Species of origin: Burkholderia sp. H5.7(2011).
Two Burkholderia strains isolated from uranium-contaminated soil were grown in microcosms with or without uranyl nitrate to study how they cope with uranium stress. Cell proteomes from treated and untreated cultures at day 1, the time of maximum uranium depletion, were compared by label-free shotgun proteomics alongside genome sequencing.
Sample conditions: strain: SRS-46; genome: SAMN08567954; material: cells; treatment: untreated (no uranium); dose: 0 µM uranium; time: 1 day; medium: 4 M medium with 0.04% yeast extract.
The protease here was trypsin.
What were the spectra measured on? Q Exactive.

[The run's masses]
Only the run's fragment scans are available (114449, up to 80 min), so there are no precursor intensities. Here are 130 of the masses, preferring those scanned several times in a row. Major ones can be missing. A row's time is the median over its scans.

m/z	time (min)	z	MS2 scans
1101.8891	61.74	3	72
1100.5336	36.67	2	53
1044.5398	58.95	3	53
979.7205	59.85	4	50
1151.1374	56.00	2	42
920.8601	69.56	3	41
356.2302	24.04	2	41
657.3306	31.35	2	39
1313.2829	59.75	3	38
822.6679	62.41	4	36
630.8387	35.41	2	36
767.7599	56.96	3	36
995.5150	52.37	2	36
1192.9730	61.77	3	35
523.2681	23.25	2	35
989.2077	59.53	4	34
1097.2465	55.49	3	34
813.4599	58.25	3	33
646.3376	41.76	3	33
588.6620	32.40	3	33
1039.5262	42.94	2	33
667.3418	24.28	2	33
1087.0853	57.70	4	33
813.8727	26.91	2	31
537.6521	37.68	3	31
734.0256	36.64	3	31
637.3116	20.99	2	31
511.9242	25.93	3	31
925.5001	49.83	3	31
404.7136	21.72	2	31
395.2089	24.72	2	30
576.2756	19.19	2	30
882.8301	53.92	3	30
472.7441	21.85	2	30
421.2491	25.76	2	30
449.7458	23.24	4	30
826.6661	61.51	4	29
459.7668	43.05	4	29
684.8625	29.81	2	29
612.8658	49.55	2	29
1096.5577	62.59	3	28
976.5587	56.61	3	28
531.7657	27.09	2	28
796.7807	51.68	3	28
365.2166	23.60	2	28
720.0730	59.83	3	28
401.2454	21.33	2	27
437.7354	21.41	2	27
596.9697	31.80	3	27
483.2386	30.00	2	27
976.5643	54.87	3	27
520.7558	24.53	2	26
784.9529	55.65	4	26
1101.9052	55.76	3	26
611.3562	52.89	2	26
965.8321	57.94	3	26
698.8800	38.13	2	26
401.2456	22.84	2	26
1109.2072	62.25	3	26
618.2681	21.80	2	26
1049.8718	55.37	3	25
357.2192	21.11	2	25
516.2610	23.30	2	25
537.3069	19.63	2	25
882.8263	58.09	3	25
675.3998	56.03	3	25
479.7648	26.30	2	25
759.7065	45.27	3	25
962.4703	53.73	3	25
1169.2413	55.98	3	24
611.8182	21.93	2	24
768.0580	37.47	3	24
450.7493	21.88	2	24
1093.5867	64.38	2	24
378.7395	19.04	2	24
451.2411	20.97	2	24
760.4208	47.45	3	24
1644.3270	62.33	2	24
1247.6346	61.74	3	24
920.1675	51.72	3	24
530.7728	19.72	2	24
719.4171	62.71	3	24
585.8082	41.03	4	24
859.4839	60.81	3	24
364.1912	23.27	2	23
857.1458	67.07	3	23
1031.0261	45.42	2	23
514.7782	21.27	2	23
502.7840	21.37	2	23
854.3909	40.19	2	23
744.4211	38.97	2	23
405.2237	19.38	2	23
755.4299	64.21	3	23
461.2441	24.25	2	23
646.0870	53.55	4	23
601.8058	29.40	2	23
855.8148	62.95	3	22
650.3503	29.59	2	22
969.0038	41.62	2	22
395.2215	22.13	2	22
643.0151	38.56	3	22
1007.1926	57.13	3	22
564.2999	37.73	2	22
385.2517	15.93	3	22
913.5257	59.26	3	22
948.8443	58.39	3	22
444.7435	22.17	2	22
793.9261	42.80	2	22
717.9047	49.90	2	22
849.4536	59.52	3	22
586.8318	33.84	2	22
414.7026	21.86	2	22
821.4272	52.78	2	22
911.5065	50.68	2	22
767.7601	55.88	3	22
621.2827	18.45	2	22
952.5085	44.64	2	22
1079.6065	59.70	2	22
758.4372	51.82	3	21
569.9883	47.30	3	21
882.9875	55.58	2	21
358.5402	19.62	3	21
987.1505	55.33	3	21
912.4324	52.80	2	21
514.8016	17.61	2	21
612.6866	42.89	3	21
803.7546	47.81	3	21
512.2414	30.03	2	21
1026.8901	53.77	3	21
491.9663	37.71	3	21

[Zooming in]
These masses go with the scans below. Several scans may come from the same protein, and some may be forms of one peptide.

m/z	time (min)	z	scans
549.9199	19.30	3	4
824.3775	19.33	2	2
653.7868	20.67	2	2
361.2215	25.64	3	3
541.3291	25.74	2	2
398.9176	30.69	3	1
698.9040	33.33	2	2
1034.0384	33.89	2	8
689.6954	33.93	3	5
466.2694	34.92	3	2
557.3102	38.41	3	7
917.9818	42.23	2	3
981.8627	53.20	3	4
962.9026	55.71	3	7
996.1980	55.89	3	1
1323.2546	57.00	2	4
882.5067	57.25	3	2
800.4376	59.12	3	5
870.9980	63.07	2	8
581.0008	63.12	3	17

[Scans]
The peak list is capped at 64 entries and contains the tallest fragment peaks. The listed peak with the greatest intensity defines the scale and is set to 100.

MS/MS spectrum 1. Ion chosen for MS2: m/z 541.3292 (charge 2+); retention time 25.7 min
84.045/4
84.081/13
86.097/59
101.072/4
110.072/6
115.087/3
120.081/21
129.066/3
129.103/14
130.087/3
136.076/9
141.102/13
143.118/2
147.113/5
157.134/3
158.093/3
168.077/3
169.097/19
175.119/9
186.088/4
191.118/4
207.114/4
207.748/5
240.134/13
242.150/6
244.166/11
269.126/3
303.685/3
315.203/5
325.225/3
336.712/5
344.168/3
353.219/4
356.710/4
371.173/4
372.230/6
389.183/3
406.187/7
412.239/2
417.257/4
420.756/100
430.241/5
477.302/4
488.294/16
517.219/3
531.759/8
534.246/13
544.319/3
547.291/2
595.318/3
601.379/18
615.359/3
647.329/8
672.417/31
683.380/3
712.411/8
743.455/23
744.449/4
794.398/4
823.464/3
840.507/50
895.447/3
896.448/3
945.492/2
Sequence: AGLPAALANRK
Estimated confidence: 99%
Runners-up: none
Annotation: 84.081 [immonium K-NH3], 86.097 [immonium L/I], 101.072 [a2], 129.066 [b2], 129.103 [y1-H2O], 130.087 [y1-NH3], 141.102 [int. PA-CO], 147.113 [y1], 158.093 [int. AN-CO], 169.097 [int. PA], 186.088 [int. AN], 240.134 [int. PAA], 242.150 [b3], 336.712 [y6++], 353.219 [int. LPAA], 372.230 [y7++], 412.239 [y8-NH3++], 417.257 [y3], 420.756 [y8++], 477.302 [y9++], 488.294 [y4], 601.379 [y5], 672.417 [y6], 743.455 [y7], 840.507 [y8]

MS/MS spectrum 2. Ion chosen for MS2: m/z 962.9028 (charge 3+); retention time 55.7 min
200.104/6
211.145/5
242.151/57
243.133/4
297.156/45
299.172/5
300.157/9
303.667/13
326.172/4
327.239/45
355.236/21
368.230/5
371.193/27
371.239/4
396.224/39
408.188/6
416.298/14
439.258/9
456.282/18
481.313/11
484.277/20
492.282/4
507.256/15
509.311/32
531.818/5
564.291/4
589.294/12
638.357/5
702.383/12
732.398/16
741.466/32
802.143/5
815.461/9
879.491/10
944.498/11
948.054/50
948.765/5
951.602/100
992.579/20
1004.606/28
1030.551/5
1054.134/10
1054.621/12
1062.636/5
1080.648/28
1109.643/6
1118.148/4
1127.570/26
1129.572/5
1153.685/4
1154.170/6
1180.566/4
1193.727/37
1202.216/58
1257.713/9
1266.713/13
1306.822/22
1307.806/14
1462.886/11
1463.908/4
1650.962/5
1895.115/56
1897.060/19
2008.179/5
Sequence: LAGIEPAQVLPFSTGVILEPLPIDRLK
Estimated confidence: 99%
Runners-up: none
Annotation: 200.104 [int. AQ], 211.145 [int. LP], 242.151 [b3], 243.133 [int. IE], 297.156 [int. PAQ], 299.172 [int. AQV], 300.157 [int. GIE], 326.172 [int. PID], 327.239 [a4], 355.236 [b4], 371.193 [int. AGIE], 371.239 [y6++], 396.224 [int. PAQV], 416.298 [y3], 439.258 [int. LPID], 456.282 [a5], 484.277 [b5], 509.311 [int. PAQVL], 531.818 [y9-H2O++], 741.466 [y6], 879.491 [b9], 948.054 [y17++], 951.602 [y8], 992.579 [b10], 1004.606 [y18++], 1054.134 [y19++], 1062.636 [y9-H2O], 1080.648 [y9], 1109.643 [y20-NH3++], 1118.148 [y20++], 1153.685 [y21++], 1193.727 [y10], 1202.216 [y22++], 1257.713 [y23-H2O++], 1266.713 [y23++], 1306.822 [y11], 1462.886 [y13], 1650.962 [y15], 1895.115 [y17], 2008.179 [y18]

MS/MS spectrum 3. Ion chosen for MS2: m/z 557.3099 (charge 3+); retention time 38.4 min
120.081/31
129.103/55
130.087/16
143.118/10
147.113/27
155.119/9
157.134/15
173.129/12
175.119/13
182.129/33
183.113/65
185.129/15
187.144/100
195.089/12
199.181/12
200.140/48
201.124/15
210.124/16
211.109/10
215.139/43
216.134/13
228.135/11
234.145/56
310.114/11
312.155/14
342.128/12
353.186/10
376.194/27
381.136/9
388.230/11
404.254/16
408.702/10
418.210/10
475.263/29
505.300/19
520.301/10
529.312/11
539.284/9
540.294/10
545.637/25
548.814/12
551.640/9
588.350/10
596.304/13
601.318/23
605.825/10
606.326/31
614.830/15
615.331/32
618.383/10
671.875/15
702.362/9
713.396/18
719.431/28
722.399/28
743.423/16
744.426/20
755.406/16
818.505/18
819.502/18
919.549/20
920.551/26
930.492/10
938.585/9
Sequence: QVTIDGHTVTLTGISK
Estimated confidence: 99%
Runners-up: none
Annotation: 129.103 [y1-H2O], 130.087 [y1-NH3], 147.113 [y1], 200.140 [a2], 210.124 [b2-H2O], 211.109 [b2-NH3], 216.134 [y2-H2O], 228.135 [b2], 234.145 [y2], 310.114 [int. DGH], 312.155 [b3-NH3], 376.194 [b7++], 404.254 [y4], 505.300 [y5], 539.284 [b5-H2O], 551.640 [parent-NH3+++], 596.304 [b6-H2O], 605.825 [y12-H2O++], 614.830 [y12++], 618.383 [y6], 719.431 [y7], 818.505 [y8], 819.502 [y8 isotope], 919.549 [y9]

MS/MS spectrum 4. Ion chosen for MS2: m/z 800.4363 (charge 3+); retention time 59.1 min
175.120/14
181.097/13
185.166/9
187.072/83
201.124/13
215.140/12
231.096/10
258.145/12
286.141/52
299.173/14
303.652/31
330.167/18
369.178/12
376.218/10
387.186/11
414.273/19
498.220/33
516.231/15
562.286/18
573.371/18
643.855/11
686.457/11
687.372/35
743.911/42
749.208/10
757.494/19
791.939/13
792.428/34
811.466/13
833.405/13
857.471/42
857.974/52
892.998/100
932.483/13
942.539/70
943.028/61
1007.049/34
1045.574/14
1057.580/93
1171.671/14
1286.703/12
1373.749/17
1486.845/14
Sequence: DAVTEVAQVLSQLIVRDGEGATK
Estimated confidence: 99%
Runners-up: none
Annotation: 187.072 [b2], 201.124 [int. VT], 231.096 [int. TE], 258.145 [a3], 286.141 [b3], 299.173 [int. VAQ], 330.167 [int. VTE], 369.178 [b4-H2O], 376.218 [y4], 387.186 [b4], 498.220 [b5-H2O], 516.231 [b5], 562.286 [y6], 643.855 [y12++], 687.372 [y13++], 743.911 [y14++], 833.405 [y8], 857.471 [y16++], 857.974 [y16++ isotope], 892.998 [y17++], 932.483 [y9], 942.539 [y18++], 1007.049 [y19++], 1045.574 [y10], 1057.580 [y20++], 1286.703 [y12], 1373.749 [y13], 1486.845 [y14]

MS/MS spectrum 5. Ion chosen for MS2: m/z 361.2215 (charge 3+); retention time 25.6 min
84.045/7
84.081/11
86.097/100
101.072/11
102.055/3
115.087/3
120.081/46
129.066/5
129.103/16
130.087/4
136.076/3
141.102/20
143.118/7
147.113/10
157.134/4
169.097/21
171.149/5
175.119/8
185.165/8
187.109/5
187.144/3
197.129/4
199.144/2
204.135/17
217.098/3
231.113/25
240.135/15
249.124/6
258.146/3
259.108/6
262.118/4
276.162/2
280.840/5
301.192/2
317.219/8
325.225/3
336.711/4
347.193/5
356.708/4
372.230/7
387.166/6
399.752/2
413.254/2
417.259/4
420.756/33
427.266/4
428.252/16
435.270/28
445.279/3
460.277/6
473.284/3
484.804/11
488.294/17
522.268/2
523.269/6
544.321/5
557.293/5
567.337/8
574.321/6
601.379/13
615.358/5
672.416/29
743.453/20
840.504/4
The same neutral mass as scan 1, at another charge and at about the same time. The peaks in common include that scan's y4, y5, y6, y6++, y7, y7++, y8 and y8++.
Sequence: AGLPAALANRK
Estimated confidence: 99%
Runners-up: none
Annotation: 84.081 [immonium K-NH3], 86.097 [immonium L/I], 101.072 [a2], 129.066 [b2], 129.103 [y1-H2O], 130.087 [y1-NH3], 147.113 [y1], 240.135 [int. PAA], 280.840 [y8+++], 301.192 [y5++], 336.711 [y6++], 372.230 [y7++], 417.259 [y3], 420.756 [y8++], 488.294 [y4], 601.379 [y5], 672.416 [y6], 743.453 [y7], 840.504 [y8]

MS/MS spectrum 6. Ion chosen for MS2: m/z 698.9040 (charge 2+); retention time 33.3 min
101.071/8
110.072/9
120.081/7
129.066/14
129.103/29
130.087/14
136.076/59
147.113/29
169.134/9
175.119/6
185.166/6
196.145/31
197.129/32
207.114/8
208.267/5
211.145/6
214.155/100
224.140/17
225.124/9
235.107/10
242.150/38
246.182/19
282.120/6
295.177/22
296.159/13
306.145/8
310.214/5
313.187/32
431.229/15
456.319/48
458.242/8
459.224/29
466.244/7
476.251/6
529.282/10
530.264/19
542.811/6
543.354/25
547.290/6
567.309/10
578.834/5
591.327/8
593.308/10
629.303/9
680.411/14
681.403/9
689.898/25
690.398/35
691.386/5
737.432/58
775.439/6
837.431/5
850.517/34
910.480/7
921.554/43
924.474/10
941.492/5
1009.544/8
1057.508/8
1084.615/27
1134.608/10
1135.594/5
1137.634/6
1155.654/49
Sequence: QIAYAIGHSPLVK
Estimated confidence: 99%
Runners-up: none
Annotation: 101.071 [a1], 110.072 [immonium H], 129.103 [y1-H2O], 130.087 [y1-NH3], 136.076 [immonium Y], 147.113 [y1], 207.114 [int. AY-CO], 211.145 [int. PL], 214.155 [a2], 224.140 [b2-H2O], 225.124 [b2-NH3], 235.107 [int. AY], 242.150 [b2], 246.182 [y2], 282.120 [int. GHS], 295.177 [b3-H2O], 296.159 [b3-NH3], 306.145 [int. AYA], 310.214 [int. PLV], 313.187 [b3], 456.319 [y4], 458.242 [b4-H2O], 459.224 [b4-NH3], 476.251 [b4], 529.282 [b5-H2O], 530.264 [b5-NH3], 542.811 [y10++], 543.354 [y5], 547.290 [b5], 567.309 [b11-H2O++], 680.411 [y6], 689.898 [parent-H2O++], 690.398 [parent-H2O++ isotope], 737.432 [y7], 837.431 [b8-NH3], 850.517 [y8], 921.554 [y9], 941.492 [b9], 1084.615 [y10], 1137.634 [y11-H2O], 1155.654 [y11]

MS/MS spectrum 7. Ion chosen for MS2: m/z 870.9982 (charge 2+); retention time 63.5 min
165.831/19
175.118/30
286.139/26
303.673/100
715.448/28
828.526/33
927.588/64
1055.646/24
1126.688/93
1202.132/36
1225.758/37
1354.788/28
Relative to scan 4, this peptide measures about 658.31 Da lighter. Shared peaks include scan 4's b3. Shifted by that mass: scan 4's y13 to 715.448 (y6 here), y14 to 828.526 (y7 here).
Sequence: DAVTEVAQVLSQLIVR
Estimated confidence: 99%
Runners-up: none
Annotation: 175.118 [y1], 286.139 [b3], 715.448 [y6], 828.526 [y7], 927.588 [y8], 1055.646 [y9], 1126.688 [y10], 1225.758 [y11], 1354.788 [y12]

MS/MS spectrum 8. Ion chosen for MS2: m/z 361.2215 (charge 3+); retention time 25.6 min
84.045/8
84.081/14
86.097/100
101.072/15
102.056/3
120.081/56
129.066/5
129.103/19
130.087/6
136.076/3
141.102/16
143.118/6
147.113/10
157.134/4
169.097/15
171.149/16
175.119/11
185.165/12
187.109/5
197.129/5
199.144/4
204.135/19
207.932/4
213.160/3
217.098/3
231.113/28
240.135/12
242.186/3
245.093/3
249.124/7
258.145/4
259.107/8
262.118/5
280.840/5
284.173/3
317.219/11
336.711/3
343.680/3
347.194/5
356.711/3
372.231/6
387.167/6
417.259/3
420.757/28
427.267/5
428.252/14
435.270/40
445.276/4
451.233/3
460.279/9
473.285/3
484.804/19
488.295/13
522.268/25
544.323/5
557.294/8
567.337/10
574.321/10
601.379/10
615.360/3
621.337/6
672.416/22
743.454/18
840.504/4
The same precursor as scan 5 and at about the same time. The peaks in common include that scan's y5, y6, y6++, y7, y7++, y8, y8++ and y8+++.
Sequence: AGLPAALANRK
Estimated confidence: 99%
Runners-up: none
Annotation: 84.081 [immonium K-NH3], 86.097 [immonium L/I], 101.072 [a2], 129.066 [b2], 129.103 [y1-H2O], 130.087 [y1-NH3], 147.113 [y1], 240.135 [int. PAA], 280.840 [y8+++], 336.711 [y6++], 372.231 [y7++], 417.259 [y3], 420.757 [y8++], 488.295 [y4], 601.379 [y5], 672.416 [y6], 743.454 [y7], 840.504 [y8]

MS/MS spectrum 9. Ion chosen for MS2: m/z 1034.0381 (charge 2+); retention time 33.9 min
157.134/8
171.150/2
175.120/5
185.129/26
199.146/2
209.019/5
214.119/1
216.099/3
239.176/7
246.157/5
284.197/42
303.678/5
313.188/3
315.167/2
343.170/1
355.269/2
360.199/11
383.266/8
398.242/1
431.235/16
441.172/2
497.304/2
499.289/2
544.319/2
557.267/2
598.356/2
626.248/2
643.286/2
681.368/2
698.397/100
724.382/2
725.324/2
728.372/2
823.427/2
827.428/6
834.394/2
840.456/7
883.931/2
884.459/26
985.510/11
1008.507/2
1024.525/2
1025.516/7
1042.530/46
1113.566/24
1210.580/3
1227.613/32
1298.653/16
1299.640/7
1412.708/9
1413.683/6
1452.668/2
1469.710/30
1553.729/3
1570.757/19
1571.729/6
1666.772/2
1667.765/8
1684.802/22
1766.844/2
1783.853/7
Sequence: ALVVNTGNANAGTGEPGLANAR
Estimated confidence: 99%
Runners-up: none
Annotation: 157.134 [a2], 171.150 [int. VV-CO], 175.120 [y1], 185.129 [b2], 199.146 [int. VV], 214.119 [int. VN], 216.099 [int. NT], 246.157 [y2], 284.197 [b3], 313.188 [int. VVN], 315.167 [int. VNT], 343.170 [y3-NH3], 355.269 [a4], 360.199 [y3], 383.266 [b4], 431.235 [y4], 497.304 [b5], 544.319 [y5], 598.356 [b6], 681.368 [y7-NH3], 698.397 [y7], 823.427 [b9-NH3], 827.428 [y8], 834.394 [y18-NH3++], 840.456 [b9], 883.931 [y19-NH3++], 884.459 [y9], 985.510 [y10], 1008.507 [b11-NH3], 1024.525 [y11-H2O], 1025.516 [parent-NH3++], 1042.530 [y11], 1113.566 [y12], 1210.580 [y13-NH3], 1227.613 [y13], 1298.653 [y14], 1452.668 [y16-NH3], 1469.710 [y16], 1553.729 [y17-NH3], 1570.757 [y17], 1666.772 [y18-H2O], 1667.765 [y18-NH3], 1684.802 [y18], 1766.844 [y19-NH3], 1783.853 [y19]

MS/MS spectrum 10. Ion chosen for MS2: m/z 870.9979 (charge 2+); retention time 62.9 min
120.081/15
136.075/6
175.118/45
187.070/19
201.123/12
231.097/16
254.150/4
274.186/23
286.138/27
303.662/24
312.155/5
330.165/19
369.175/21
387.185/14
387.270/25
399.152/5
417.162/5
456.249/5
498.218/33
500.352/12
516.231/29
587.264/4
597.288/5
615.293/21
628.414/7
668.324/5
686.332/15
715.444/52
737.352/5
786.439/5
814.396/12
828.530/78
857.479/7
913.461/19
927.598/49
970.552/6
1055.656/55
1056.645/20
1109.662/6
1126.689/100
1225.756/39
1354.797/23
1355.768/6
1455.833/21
Same precursor as scan 7. Shared peaks include scan 7's y1, y6, y7, y8, y9, y10, y11 and y12.
Sequence: DAVTEVAQVLSQLIVR
Estimated confidence: 99%
Runners-up: none
Annotation: 175.118 [y1], 187.070 [b2], 201.123 [int. VT], 231.097 [int. TE], 274.186 [y2], 286.138 [b3], 312.155 [int. VTE-H2O], 330.165 [int. VTE], 369.175 [b4-H2O], 387.185 [b4], 387.270 [y3], 498.218 [b5-H2O], 500.352 [y4], 516.231 [b5], 597.288 [b6-H2O], 615.293 [b6], 628.414 [y5], 668.324 [b7-H2O], 686.332 [b7], 715.444 [y6], 814.396 [b8], 828.530 [y7], 913.461 [b9], 927.598 [y8], 1055.656 [y9], 1109.662 [y10-NH3], 1126.689 [y10], 1225.756 [y11], 1354.797 [y12], 1455.833 [y13]

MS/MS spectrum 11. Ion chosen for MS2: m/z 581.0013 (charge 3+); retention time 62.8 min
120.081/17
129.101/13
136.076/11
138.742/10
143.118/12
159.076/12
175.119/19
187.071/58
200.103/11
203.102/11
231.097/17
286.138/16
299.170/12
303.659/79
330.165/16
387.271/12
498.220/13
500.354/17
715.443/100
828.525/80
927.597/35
The same neutral mass as scan 7, at another charge. Shared peaks include that scan's b3, y1, y6, y7 and y8.
Sequence: DAVTEVAQVLSQLIVR
Estimated confidence: 99%
Runners-up: none
Annotation: 159.076 [a2], 175.119 [y1], 187.071 [b2], 200.103 [int. AQ], 203.102 [int. TE-CO], 231.097 [int. TE], 286.138 [b3], 299.170 [int. VAQ], 330.165 [int. VTE], 387.271 [y3], 498.220 [b5-H2O], 500.354 [y4], 715.443 [y6], 828.525 [y7], 927.597 [y8]

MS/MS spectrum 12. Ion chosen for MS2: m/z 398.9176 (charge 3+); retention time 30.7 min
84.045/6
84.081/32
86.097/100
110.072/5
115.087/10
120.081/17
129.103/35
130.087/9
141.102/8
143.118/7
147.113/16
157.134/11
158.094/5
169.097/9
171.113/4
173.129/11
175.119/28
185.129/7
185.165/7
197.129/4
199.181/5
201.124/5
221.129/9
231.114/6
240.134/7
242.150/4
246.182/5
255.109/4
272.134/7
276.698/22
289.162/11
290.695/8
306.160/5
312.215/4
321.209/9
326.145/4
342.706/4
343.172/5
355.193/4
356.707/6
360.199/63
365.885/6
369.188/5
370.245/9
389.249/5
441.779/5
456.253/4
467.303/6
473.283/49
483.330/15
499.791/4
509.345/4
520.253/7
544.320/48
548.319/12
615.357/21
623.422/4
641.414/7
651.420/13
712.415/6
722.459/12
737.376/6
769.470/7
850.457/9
Sequence: LKAGLPAALANR
Estimated confidence: 98%
Runners-up: none
Annotation: 84.081 [immonium K-NH3], 86.097 [immonium L/I], 141.102 [int. PA-CO], 143.118 [int. GL-CO], 157.134 [int. AL-CO], 158.094 [y1-NH3], 169.097 [int. PA], 171.113 [int. GL], 175.119 [y1], 185.129 [int. AL], 240.134 [int. PAA], 242.150 [int. AGL], 272.134 [y2-NH3], 289.162 [y2], 290.695 [b6++], 343.172 [y3-NH3], 356.707 [y7++], 360.199 [y3], 370.245 [b4], 456.253 [y4-NH3], 473.283 [y4], 483.330 [b5], 544.320 [y5], 615.357 [y6], 623.422 [a7], 651.420 [b7], 712.415 [y7], 722.459 [b8]

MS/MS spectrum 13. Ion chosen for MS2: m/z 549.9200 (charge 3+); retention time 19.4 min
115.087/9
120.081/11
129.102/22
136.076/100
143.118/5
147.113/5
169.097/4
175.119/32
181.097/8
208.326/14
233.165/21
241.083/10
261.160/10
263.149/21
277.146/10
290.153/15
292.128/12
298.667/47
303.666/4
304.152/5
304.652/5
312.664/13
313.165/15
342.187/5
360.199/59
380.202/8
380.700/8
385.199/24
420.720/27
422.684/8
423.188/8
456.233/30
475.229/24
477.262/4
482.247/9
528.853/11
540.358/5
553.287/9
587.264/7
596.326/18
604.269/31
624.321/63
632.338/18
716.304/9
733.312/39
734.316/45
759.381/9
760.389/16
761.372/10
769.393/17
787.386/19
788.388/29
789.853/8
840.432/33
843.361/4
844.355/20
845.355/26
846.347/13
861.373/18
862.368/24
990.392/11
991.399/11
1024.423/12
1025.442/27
Sequence: AGGRNPAYQEEDGQR
Estimated confidence: 99%
Runners-up: none
Annotation: 136.076 [immonium Y], 169.097 [int. PA], 175.119 [y1], 277.146 [b6++], 292.128 [int. YQ], 304.152 [b7-NH3++], 312.664 [b7++], 342.187 [b4], 360.199 [y3], 456.233 [b5], 475.229 [y4], 553.287 [b6], 587.264 [b11++], 596.326 [a7], 604.269 [y5], 624.321 [b7], 733.312 [y6], 787.386 [b8], 843.361 [y7-H2O], 844.355 [y7-NH3], 861.373 [y7], 1024.423 [y8]

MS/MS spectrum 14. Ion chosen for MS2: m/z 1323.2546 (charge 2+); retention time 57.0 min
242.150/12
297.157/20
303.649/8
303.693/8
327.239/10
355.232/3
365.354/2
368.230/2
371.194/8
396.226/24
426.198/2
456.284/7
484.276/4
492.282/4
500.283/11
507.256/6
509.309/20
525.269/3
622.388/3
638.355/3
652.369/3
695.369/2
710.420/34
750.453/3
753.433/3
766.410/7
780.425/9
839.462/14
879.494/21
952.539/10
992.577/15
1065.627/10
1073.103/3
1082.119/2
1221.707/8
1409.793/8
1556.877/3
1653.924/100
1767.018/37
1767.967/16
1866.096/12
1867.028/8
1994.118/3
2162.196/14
Relative to scan 2, this peptide measures about 241.19 Da lighter. Recurring here: that scan's b3, b4, b5, b9 and b10. Shifted by that mass: scan 2's y6 to 500.283 (y4 here), y8 to 710.420 (y6 here), y9 to 839.462 (y7 here), y10 to 952.539 (y8 here), y11 to 1065.627 (y9 here).
Sequence: LAGIEPAQVLPFSTGVILEPLPIDR
Estimated confidence: 99%
Runners-up: none
Annotation: 242.150 [b3], 297.157 [int. PAQ], 327.239 [a4], 355.232 [b4], 371.194 [int. AGIE], 396.226 [int. PAQV], 426.198 [int. EPAQ], 456.284 [a5], 484.276 [b5], 500.283 [y4], 509.309 [int. PAQVL], 652.369 [b7], 710.420 [y6], 780.425 [b8], 839.462 [y7], 879.494 [b9], 952.539 [y8], 992.577 [b10], 1065.627 [y9], 1073.103 [y20-NH3++], 1221.707 [y11], 1409.793 [y13], 1556.877 [y14], 1653.924 [y15], 1767.018 [y16], 1866.096 [y17], 1994.118 [y18], 2162.196 [y20]

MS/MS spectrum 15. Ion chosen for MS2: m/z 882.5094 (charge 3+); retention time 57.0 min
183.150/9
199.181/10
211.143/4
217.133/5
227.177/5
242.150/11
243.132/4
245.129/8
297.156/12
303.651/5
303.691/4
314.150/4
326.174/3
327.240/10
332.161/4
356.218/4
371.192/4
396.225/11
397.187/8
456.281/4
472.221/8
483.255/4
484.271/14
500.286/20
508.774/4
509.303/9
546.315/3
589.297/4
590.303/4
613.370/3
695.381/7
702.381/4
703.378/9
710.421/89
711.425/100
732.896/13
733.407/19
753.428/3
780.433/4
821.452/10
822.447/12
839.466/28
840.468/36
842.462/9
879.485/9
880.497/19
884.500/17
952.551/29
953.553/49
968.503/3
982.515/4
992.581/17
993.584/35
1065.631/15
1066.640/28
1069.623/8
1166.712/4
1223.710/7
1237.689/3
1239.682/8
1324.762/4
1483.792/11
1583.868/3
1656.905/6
The same neutral mass as scan 14, at another charge and at about the same time. Shared peaks include that scan's b3, b8, b10, y4, y6, y7, y8 and y9.
Sequence: LAGIEPAQVLPFSTGVILEPLPIDR
Estimated confidence: 90%
Runners-up: none
Annotation: 242.150 [b3], 297.156 [int. PAQ], 314.150 [int. PFS-H2O], 326.174 [int. PID], 332.161 [int. PFS], 356.218 [int. ILE], 371.192 [int. AGIE], 396.225 [int. PAQV], 483.255 [y4-NH3], 500.286 [y4], 589.297 [int. PFSTGV], 613.370 [y5], 710.421 [y6], 780.433 [b8], 821.452 [y7-H2O], 822.447 [y7-NH3], 839.466 [y7], 952.551 [y8], 992.581 [b10], 1065.631 [y9]

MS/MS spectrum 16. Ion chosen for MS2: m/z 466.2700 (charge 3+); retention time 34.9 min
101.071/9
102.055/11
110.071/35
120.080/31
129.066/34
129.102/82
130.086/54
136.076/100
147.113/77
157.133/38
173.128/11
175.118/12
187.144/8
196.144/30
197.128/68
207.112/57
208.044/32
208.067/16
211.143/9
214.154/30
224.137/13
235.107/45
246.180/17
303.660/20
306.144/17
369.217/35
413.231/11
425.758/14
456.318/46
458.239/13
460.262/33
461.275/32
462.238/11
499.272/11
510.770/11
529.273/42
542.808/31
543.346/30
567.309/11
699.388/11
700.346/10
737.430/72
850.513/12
The same neutral mass as scan 6, in a different charge state, but 2 min later. Shared peaks include that scan's y1, y2, y4, y5, y7, y8 and y10++.
Sequence: QIAYAIGHSPLVK
Estimated confidence: 99%
Runners-up: none
Annotation: 101.071 [a1], 110.071 [immonium H], 129.102 [y1-H2O], 130.086 [y1-NH3], 136.076 [immonium Y], 147.113 [y1], 207.112 [int. AY-CO], 211.143 [int. PL], 214.154 [a2], 224.137 [b2-H2O], 235.107 [int. AY], 246.180 [y2], 306.144 [int. AYA], 369.217 [y7++], 425.758 [y8++], 456.318 [y4], 458.239 [b4-H2O], 460.262 [parent-H2O+++], 461.275 [y9++], 462.238 [b9-H2O++], 510.770 [b10-H2O++], 529.273 [b5-H2O], 542.808 [y10++], 543.346 [y5], 567.309 [b11-H2O++], 699.388 [b7-H2O], 737.430 [y7], 850.513 [y8]

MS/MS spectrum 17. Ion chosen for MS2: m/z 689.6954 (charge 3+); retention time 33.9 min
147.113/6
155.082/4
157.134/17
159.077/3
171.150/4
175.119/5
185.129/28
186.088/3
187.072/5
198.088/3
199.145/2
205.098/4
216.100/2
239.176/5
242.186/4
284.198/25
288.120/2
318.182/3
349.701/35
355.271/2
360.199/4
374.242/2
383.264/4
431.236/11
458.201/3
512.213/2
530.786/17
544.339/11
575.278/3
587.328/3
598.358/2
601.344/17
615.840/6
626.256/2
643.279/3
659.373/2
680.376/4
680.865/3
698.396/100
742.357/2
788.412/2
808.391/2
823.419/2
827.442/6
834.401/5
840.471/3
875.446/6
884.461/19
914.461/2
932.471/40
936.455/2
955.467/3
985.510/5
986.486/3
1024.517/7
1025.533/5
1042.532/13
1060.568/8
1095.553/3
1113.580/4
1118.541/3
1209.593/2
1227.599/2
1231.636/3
The same neutral mass as scan 9, in a different charge state and at about the same time. The peaks in common include that scan's y4, y7, y8, y9, y10, y11, y12 and y13.
Sequence: ALVVNTGNANAGTGEPGLANAR
Estimated confidence: 99%
Runners-up: none
Annotation: 155.082 [int. PG], 157.134 [a2], 159.077 [int. TG], 171.150 [int. VV-CO], 175.119 [y1], 185.129 [b2], 186.088 [int. NA], 187.072 [int. GE], 198.088 [int. NT-H2O], 199.145 [int. VV], 216.100 [int. NT], 284.198 [b3], 288.120 [int. TGE], 349.701 [y7++], 355.271 [a4], 360.199 [y3], 383.264 [b4], 431.236 [y4], 598.358 [b6], 601.344 [y6], 698.396 [y7], 827.442 [y8], 834.401 [y18-NH3++], 884.461 [y9], 985.510 [y10], 1024.517 [y11-H2O], 1025.533 [b11], 1042.532 [y11], 1095.553 [y12-H2O], 1113.580 [y12], 1209.593 [y13-H2O], 1227.599 [y13]

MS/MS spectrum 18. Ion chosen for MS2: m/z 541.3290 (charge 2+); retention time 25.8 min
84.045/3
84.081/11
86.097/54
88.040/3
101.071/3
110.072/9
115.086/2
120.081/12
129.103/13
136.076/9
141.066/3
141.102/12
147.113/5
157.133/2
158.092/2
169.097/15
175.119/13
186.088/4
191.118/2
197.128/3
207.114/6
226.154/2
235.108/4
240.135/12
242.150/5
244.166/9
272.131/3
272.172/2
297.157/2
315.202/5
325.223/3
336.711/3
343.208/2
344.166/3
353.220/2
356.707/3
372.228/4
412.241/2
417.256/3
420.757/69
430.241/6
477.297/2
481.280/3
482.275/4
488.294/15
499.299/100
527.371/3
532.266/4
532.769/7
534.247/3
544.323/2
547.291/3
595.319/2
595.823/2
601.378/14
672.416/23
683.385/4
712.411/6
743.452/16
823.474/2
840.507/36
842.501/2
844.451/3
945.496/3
The same precursor as scan 1 and at about the same time. Shared peaks include that scan's y5, y6, y6++, y7, y7++, y8, y8++ and y9++.
Sequence: AGLPAALANRK
Estimated confidence: 99%
Runners-up: none
Annotation: 84.081 [immonium K-NH3], 86.097 [immonium L/I], 101.071 [a2], 129.103 [y1-H2O], 141.102 [int. PA-CO], 147.113 [y1], 158.092 [int. AN-CO], 169.097 [int. PA], 186.088 [int. AN], 240.135 [int. PAA], 242.150 [b3], 336.711 [y6++], 353.220 [int. LPAA], 372.228 [y7++], 412.241 [y8-NH3++], 417.256 [y3], 420.757 [y8++], 477.297 [y9++], 481.280 [b6], 488.294 [y4], 601.378 [y5], 672.416 [y6], 743.452 [y7], 823.474 [y8-NH3], 840.507 [y8]

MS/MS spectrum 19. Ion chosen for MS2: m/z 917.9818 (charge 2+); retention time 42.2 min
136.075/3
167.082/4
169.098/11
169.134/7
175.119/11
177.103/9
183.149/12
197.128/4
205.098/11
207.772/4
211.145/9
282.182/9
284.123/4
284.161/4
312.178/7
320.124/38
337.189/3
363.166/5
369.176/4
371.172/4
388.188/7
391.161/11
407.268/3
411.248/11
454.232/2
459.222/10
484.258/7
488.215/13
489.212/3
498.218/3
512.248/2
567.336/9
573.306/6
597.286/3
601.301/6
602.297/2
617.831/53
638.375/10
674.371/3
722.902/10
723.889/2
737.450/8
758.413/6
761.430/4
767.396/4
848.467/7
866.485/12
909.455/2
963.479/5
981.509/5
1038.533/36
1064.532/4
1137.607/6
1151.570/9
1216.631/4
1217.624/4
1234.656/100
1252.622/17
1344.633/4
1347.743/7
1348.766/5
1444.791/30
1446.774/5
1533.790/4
Sequence: STLPAITSTDSPAYAALR
Estimated confidence: 90%
Runners-up: none
Annotation: 136.075 [immonium Y], 175.119 [y1], 284.161 [b3-H2O], 761.430 [y7], 767.396 [y15++], 848.467 [y8], 909.455 [parent-NH3++], 963.479 [y9], 1064.532 [y10], 1151.570 [y11], 1252.622 [y12], 1533.790 [y15]

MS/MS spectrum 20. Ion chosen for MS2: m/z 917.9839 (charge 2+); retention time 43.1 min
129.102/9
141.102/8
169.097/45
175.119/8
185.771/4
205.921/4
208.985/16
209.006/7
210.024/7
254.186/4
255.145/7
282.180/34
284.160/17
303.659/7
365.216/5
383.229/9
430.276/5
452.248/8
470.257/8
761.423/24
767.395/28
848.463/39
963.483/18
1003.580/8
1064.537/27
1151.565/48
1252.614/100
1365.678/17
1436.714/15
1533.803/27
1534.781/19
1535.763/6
The same precursor as scan 19. The peaks in common include that scan's y7, y8, y9, y10, y11, y12, y15 and y15++.
Sequence: STLPAITSTDSPAYAALR
Estimated confidence: 99%
Runners-up: none
Annotation: 141.102 [int. PA-CO], 169.097 [int. PA], 175.119 [y1], 282.180 [int. LPA], 284.160 [b3-H2O], 383.229 [int. TLPA], 430.276 [y4], 452.248 [b5-H2O], 470.257 [b5], 761.423 [y7], 767.395 [y15++], 848.463 [y8], 963.483 [y9], 1064.537 [y10], 1151.565 [y11], 1252.614 [y12], 1365.678 [y13], 1436.714 [y14], 1533.803 [y15]

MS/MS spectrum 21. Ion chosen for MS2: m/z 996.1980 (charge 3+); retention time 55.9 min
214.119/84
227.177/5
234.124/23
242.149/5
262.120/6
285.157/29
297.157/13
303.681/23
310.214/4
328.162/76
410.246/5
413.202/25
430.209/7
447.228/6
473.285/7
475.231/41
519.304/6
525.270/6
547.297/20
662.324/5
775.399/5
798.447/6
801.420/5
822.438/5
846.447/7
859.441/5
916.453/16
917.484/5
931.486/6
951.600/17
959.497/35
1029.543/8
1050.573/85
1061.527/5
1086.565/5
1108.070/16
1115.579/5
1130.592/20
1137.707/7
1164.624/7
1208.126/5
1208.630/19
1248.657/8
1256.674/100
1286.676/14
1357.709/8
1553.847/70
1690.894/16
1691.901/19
Sequence: [Carbamyl]-AVNFPSIDPAQLHPVAGVTLGWAEANIR
Estimated confidence: 90%
Runners-up: none
Annotation: 214.119 [b2], 234.124 [int. NF-CO], 242.149 [int. QL], 262.120 [int. NF], 297.157 [int. PAQ], 328.162 [b3], 413.202 [int. PSID], 473.285 [y4], 475.231 [b4], 547.297 [int. PAQLH], 859.441 [y7], 916.453 [y8], 1029.543 [y9], 1050.573 [y20++], 1108.070 [y21++], 1130.592 [y10], 1164.624 [y22++], 1208.126 [y23++], 1248.657 [b24-H2O++], 1256.674 [y24++], 1286.676 [y12], 1357.709 [y13], 1553.847 [y15], 1690.894 [y16], 1691.901 [y16 isotope]

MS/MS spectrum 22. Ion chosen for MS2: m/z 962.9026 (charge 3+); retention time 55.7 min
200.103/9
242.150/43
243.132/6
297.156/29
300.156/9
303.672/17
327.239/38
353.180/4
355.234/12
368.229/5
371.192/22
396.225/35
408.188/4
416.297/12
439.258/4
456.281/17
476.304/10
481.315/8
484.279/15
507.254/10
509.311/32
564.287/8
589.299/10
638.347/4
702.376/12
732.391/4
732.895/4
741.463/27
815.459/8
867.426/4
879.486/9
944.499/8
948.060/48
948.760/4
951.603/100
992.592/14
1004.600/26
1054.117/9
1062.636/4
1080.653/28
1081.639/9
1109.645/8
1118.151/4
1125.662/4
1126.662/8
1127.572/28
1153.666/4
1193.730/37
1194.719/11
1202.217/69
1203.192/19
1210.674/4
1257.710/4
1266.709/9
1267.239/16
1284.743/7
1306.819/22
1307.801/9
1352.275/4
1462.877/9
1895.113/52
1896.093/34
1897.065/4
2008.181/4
The same precursor as scan 2 and at about the same time. Recurring here: scan 2's y17++, y18, y18++, y19++, y20++, y21++, y22++ and y23++.
Sequence: LAGIEPAQVLPFSTGVILEPLPIDRLK
Estimated confidence: 99%
Runners-up: none
Annotation: 200.103 [int. AQ], 242.150 [b3], 243.132 [int. IE], 297.156 [int. PAQ], 300.156 [int. GIE], 327.239 [a4], 355.234 [b4], 371.192 [int. AGIE], 396.225 [int. PAQV], 416.297 [y3], 439.258 [int. LPID], 456.281 [a5], 476.304 [y8++], 484.279 [b5], 509.311 [int. PAQVL], 589.299 [int. PFSTGV], 741.463 [y6], 879.486 [b9], 948.060 [y17++], 951.603 [y8], 992.592 [b10], 1004.600 [y18++], 1054.117 [y19++], 1062.636 [y9-H2O], 1080.653 [y9], 1109.645 [y20-NH3++], 1118.151 [y20++], 1153.666 [y21++], 1193.730 [y10], 1202.217 [y22++], 1257.710 [y23-H2O++], 1266.709 [y23++], 1306.819 [y11], 1462.877 [y13], 1895.113 [y17], 2008.181 [y18]

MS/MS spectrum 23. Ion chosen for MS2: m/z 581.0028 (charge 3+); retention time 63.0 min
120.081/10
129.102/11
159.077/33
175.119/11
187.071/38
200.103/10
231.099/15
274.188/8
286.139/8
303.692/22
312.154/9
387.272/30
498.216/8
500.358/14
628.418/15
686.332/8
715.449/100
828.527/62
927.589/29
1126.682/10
The same precursor as scan 11 and at about the same time. Shared peaks include scan 11's b2, b3, y1, y3, y4, y6, y7 and y8.
Sequence: DAVTEVAQVLSQLIVR
Estimated confidence: 99%
Runners-up: none
Annotation: 159.077 [a2], 175.119 [y1], 187.071 [b2], 200.103 [int. AQ], 231.099 [int. TE], 274.188 [y2], 286.139 [b3], 387.272 [y3], 498.216 [b5-H2O], 500.358 [y4], 628.418 [y5], 686.332 [b7], 715.449 [y6], 828.527 [y7], 927.589 [y8], 1126.682 [y10]

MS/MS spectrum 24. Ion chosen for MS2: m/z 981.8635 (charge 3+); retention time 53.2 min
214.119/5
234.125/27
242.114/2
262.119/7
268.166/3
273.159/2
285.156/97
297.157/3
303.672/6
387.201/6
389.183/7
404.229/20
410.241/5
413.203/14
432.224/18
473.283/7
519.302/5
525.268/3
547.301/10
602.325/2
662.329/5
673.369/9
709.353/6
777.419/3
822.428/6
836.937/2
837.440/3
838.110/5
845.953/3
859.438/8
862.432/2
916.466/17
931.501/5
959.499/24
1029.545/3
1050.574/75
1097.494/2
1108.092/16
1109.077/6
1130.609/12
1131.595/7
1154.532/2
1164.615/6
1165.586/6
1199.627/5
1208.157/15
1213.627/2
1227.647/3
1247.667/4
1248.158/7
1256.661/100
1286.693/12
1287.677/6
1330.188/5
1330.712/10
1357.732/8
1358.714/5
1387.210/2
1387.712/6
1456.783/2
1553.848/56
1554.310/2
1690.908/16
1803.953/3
Compared with scan 21, this peptide measures about 43.00 Da lighter. Shared peaks include that scan's y12, y13, y15, y16, y20++, y21++, y22++ and y24++. Shifted by that mass: that scan's b3 to 285.156, b4 to 432.224.
Sequence: AVNFPSIDPAQLHPVAGVTLGWAEANIR
Estimated confidence: 99%
Runners-up: none
Annotation: 214.119 [int. VN], 234.125 [int. NF-CO], 262.119 [int. NF], 268.166 [int. PVA], 285.156 [b3], 297.157 [int. PAQ], 404.229 [a4], 410.241 [int. PAQL], 413.203 [int. PSID], 432.224 [b4], 473.283 [y4], 547.301 [int. PAQLH], 602.325 [y5], 673.369 [y6], 777.419 [y15++], 836.937 [y16-H2O++], 837.440 [y16-NH3++], 845.953 [y16++], 859.438 [y7], 916.466 [y8], 1029.545 [y9], 1050.574 [y20++], 1108.092 [y21++], 1130.609 [y10], 1164.615 [y22++], 1199.627 [y23-NH3++], 1208.157 [y23++], 1227.647 [b24-NH3++], 1247.667 [y24-H2O++], 1248.158 [y24-NH3++], 1256.661 [y24++], 1286.693 [y12], 1330.188 [y25++], 1357.732 [y13], 1387.210 [y26++], 1387.712 [y26++ isotope], 1456.783 [y14], 1553.848 [y15], 1690.908 [y16], 1803.953 [y17]

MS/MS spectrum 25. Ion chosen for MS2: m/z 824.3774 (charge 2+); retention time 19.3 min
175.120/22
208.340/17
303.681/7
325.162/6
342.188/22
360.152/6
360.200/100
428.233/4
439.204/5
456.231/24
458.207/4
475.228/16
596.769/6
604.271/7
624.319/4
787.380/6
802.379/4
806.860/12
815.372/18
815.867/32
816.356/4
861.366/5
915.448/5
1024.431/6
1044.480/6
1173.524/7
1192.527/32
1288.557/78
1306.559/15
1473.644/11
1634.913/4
Same neutral mass as scan 13, in a different charge state and at about the same time. Shared peaks include that scan's b7, b8, y1, y3, y4, y5, y7 and y8.
Sequence: AGGRNPAYQEEDGQR
Estimated confidence: 99%
Runners-up: none
Annotation: 175.120 [y1], 325.162 [b4-NH3], 342.188 [b4], 360.200 [y3], 428.233 [a5], 439.204 [b5-NH3], 456.231 [b5], 458.207 [y4-NH3], 475.228 [y4], 596.769 [y10++], 604.271 [y5], 624.319 [b7], 787.380 [b8], 815.372 [parent-H2O++], 815.867 [parent-NH3++], 861.366 [y7], 915.448 [b9], 1024.431 [y8], 1044.480 [b10], 1173.524 [b11], 1192.527 [y10], 1288.557 [b12], 1306.559 [y11], 1473.644 [b14]

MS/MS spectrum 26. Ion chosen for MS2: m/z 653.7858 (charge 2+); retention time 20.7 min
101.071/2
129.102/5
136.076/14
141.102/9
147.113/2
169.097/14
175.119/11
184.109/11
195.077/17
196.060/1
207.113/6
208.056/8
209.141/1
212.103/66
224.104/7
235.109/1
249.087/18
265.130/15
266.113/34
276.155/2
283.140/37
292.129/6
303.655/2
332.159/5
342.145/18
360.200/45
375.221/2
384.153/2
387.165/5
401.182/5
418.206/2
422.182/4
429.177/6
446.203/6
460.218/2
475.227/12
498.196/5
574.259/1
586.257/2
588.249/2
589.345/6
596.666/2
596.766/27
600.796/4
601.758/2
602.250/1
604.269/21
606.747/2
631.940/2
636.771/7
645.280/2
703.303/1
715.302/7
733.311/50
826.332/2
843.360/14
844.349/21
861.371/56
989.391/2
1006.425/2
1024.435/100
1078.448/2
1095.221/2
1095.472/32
Compared with scan 13, this peptide measures about 341.18 Da lighter. Recurring here: that scan's y1, y3, y4, y5, y6, y7 and y8. Shifted by that mass: scan 13's b6 to 212.103 (b2 here), b7 to 283.140 (b3 here), b8 to 446.203 (b4 here).
Sequence: NPAYQEEDGQR
Estimated confidence: 99%
Runners-up: none
Annotation: 101.071 [immonium Q], 136.076 [immonium Y], 141.102 [int. PA-CO], 169.097 [int. PA], 175.119 [y1], 184.109 [a2], 195.077 [b2-NH3], 207.113 [int. AY-CO], 212.103 [b2], 235.109 [int. AY], 265.130 [b3-H2O], 266.113 [b3-NH3], 283.140 [b3], 292.129 [int. YQ], 332.159 [int. PAY], 360.200 [y3], 418.206 [a4], 422.182 [y7-H2O++], 429.177 [b4-NH3], 446.203 [b4], 460.218 [int. PAYQ], 475.227 [y4], 574.259 [b5], 586.257 [y5-H2O], 588.249 [y10-NH3++], 596.766 [y10++], 604.269 [y5], 645.280 [parent-NH3++], 703.303 [b6], 715.302 [y6-H2O], 733.311 [y6], 843.360 [y7-H2O], 844.349 [y7-NH3], 861.371 [y7], 1006.425 [y8-H2O], 1024.435 [y8], 1078.448 [y9-NH3], 1095.472 [y9]

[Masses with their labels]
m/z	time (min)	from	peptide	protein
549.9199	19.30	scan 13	AGGRNPAYQEEDGQR	argJ
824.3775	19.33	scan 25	AGGRNPAYQEEDGQR	argJ
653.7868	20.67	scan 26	NPAYQEEDGQR	argJ
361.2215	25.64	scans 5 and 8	AGLPAALANRK	argJ
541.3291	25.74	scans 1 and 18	AGLPAALANRK	argJ
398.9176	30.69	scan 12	LKAGLPAALANR	argJ
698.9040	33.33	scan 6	QIAYAIGHSPLVK	argJ
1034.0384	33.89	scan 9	ALVVNTGNANAGTGEPGLANAR	argJ
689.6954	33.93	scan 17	ALVVNTGNANAGTGEPGLANAR	argJ
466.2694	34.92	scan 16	QIAYAIGHSPLVK	argJ
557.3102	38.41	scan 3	QVTIDGHTVTLTGISK	argJ
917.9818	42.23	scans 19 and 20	STLPAITSTDSPAYAALR	argJ
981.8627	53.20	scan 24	AVNFPSIDPAQLHPVAGVTLGWAEANIR	argJ
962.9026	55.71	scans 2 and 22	LAGIEPAQVLPFSTGVILEPLPIDRLK	argJ
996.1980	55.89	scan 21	[Carbamyl]-AVNFPSIDPAQLHPVAGVTLGWAEANIR	argJ
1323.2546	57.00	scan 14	LAGIEPAQVLPFSTGVILEPLPIDR	argJ
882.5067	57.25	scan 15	LAGIEPAQVLPFSTGVILEPLPIDR	argJ
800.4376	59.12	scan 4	DAVTEVAQVLSQLIVRDGEGATK	argJ
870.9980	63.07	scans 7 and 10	DAVTEVAQVLSQLIVR	argJ
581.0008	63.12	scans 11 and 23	DAVTEVAQVLSQLIVR	argJ

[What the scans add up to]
- Scans 1, 2, 3, 4, 5, 6, 7, 8, 9, 10, 11, 12, 13, 14, 15, 16, 17, 18, 19, 20, 21, 22, 23, 24, 25 and 26: 13 peptides of Arginine biosynthesis bifunctional protein ArgJ (argJ, A0AAX2RCL5, Burkholderia cepacia). These scans cover residues 2-29, 80-101, 110-147, 171-186, 248-288, 305-317 and 359-373 of its 413 residues.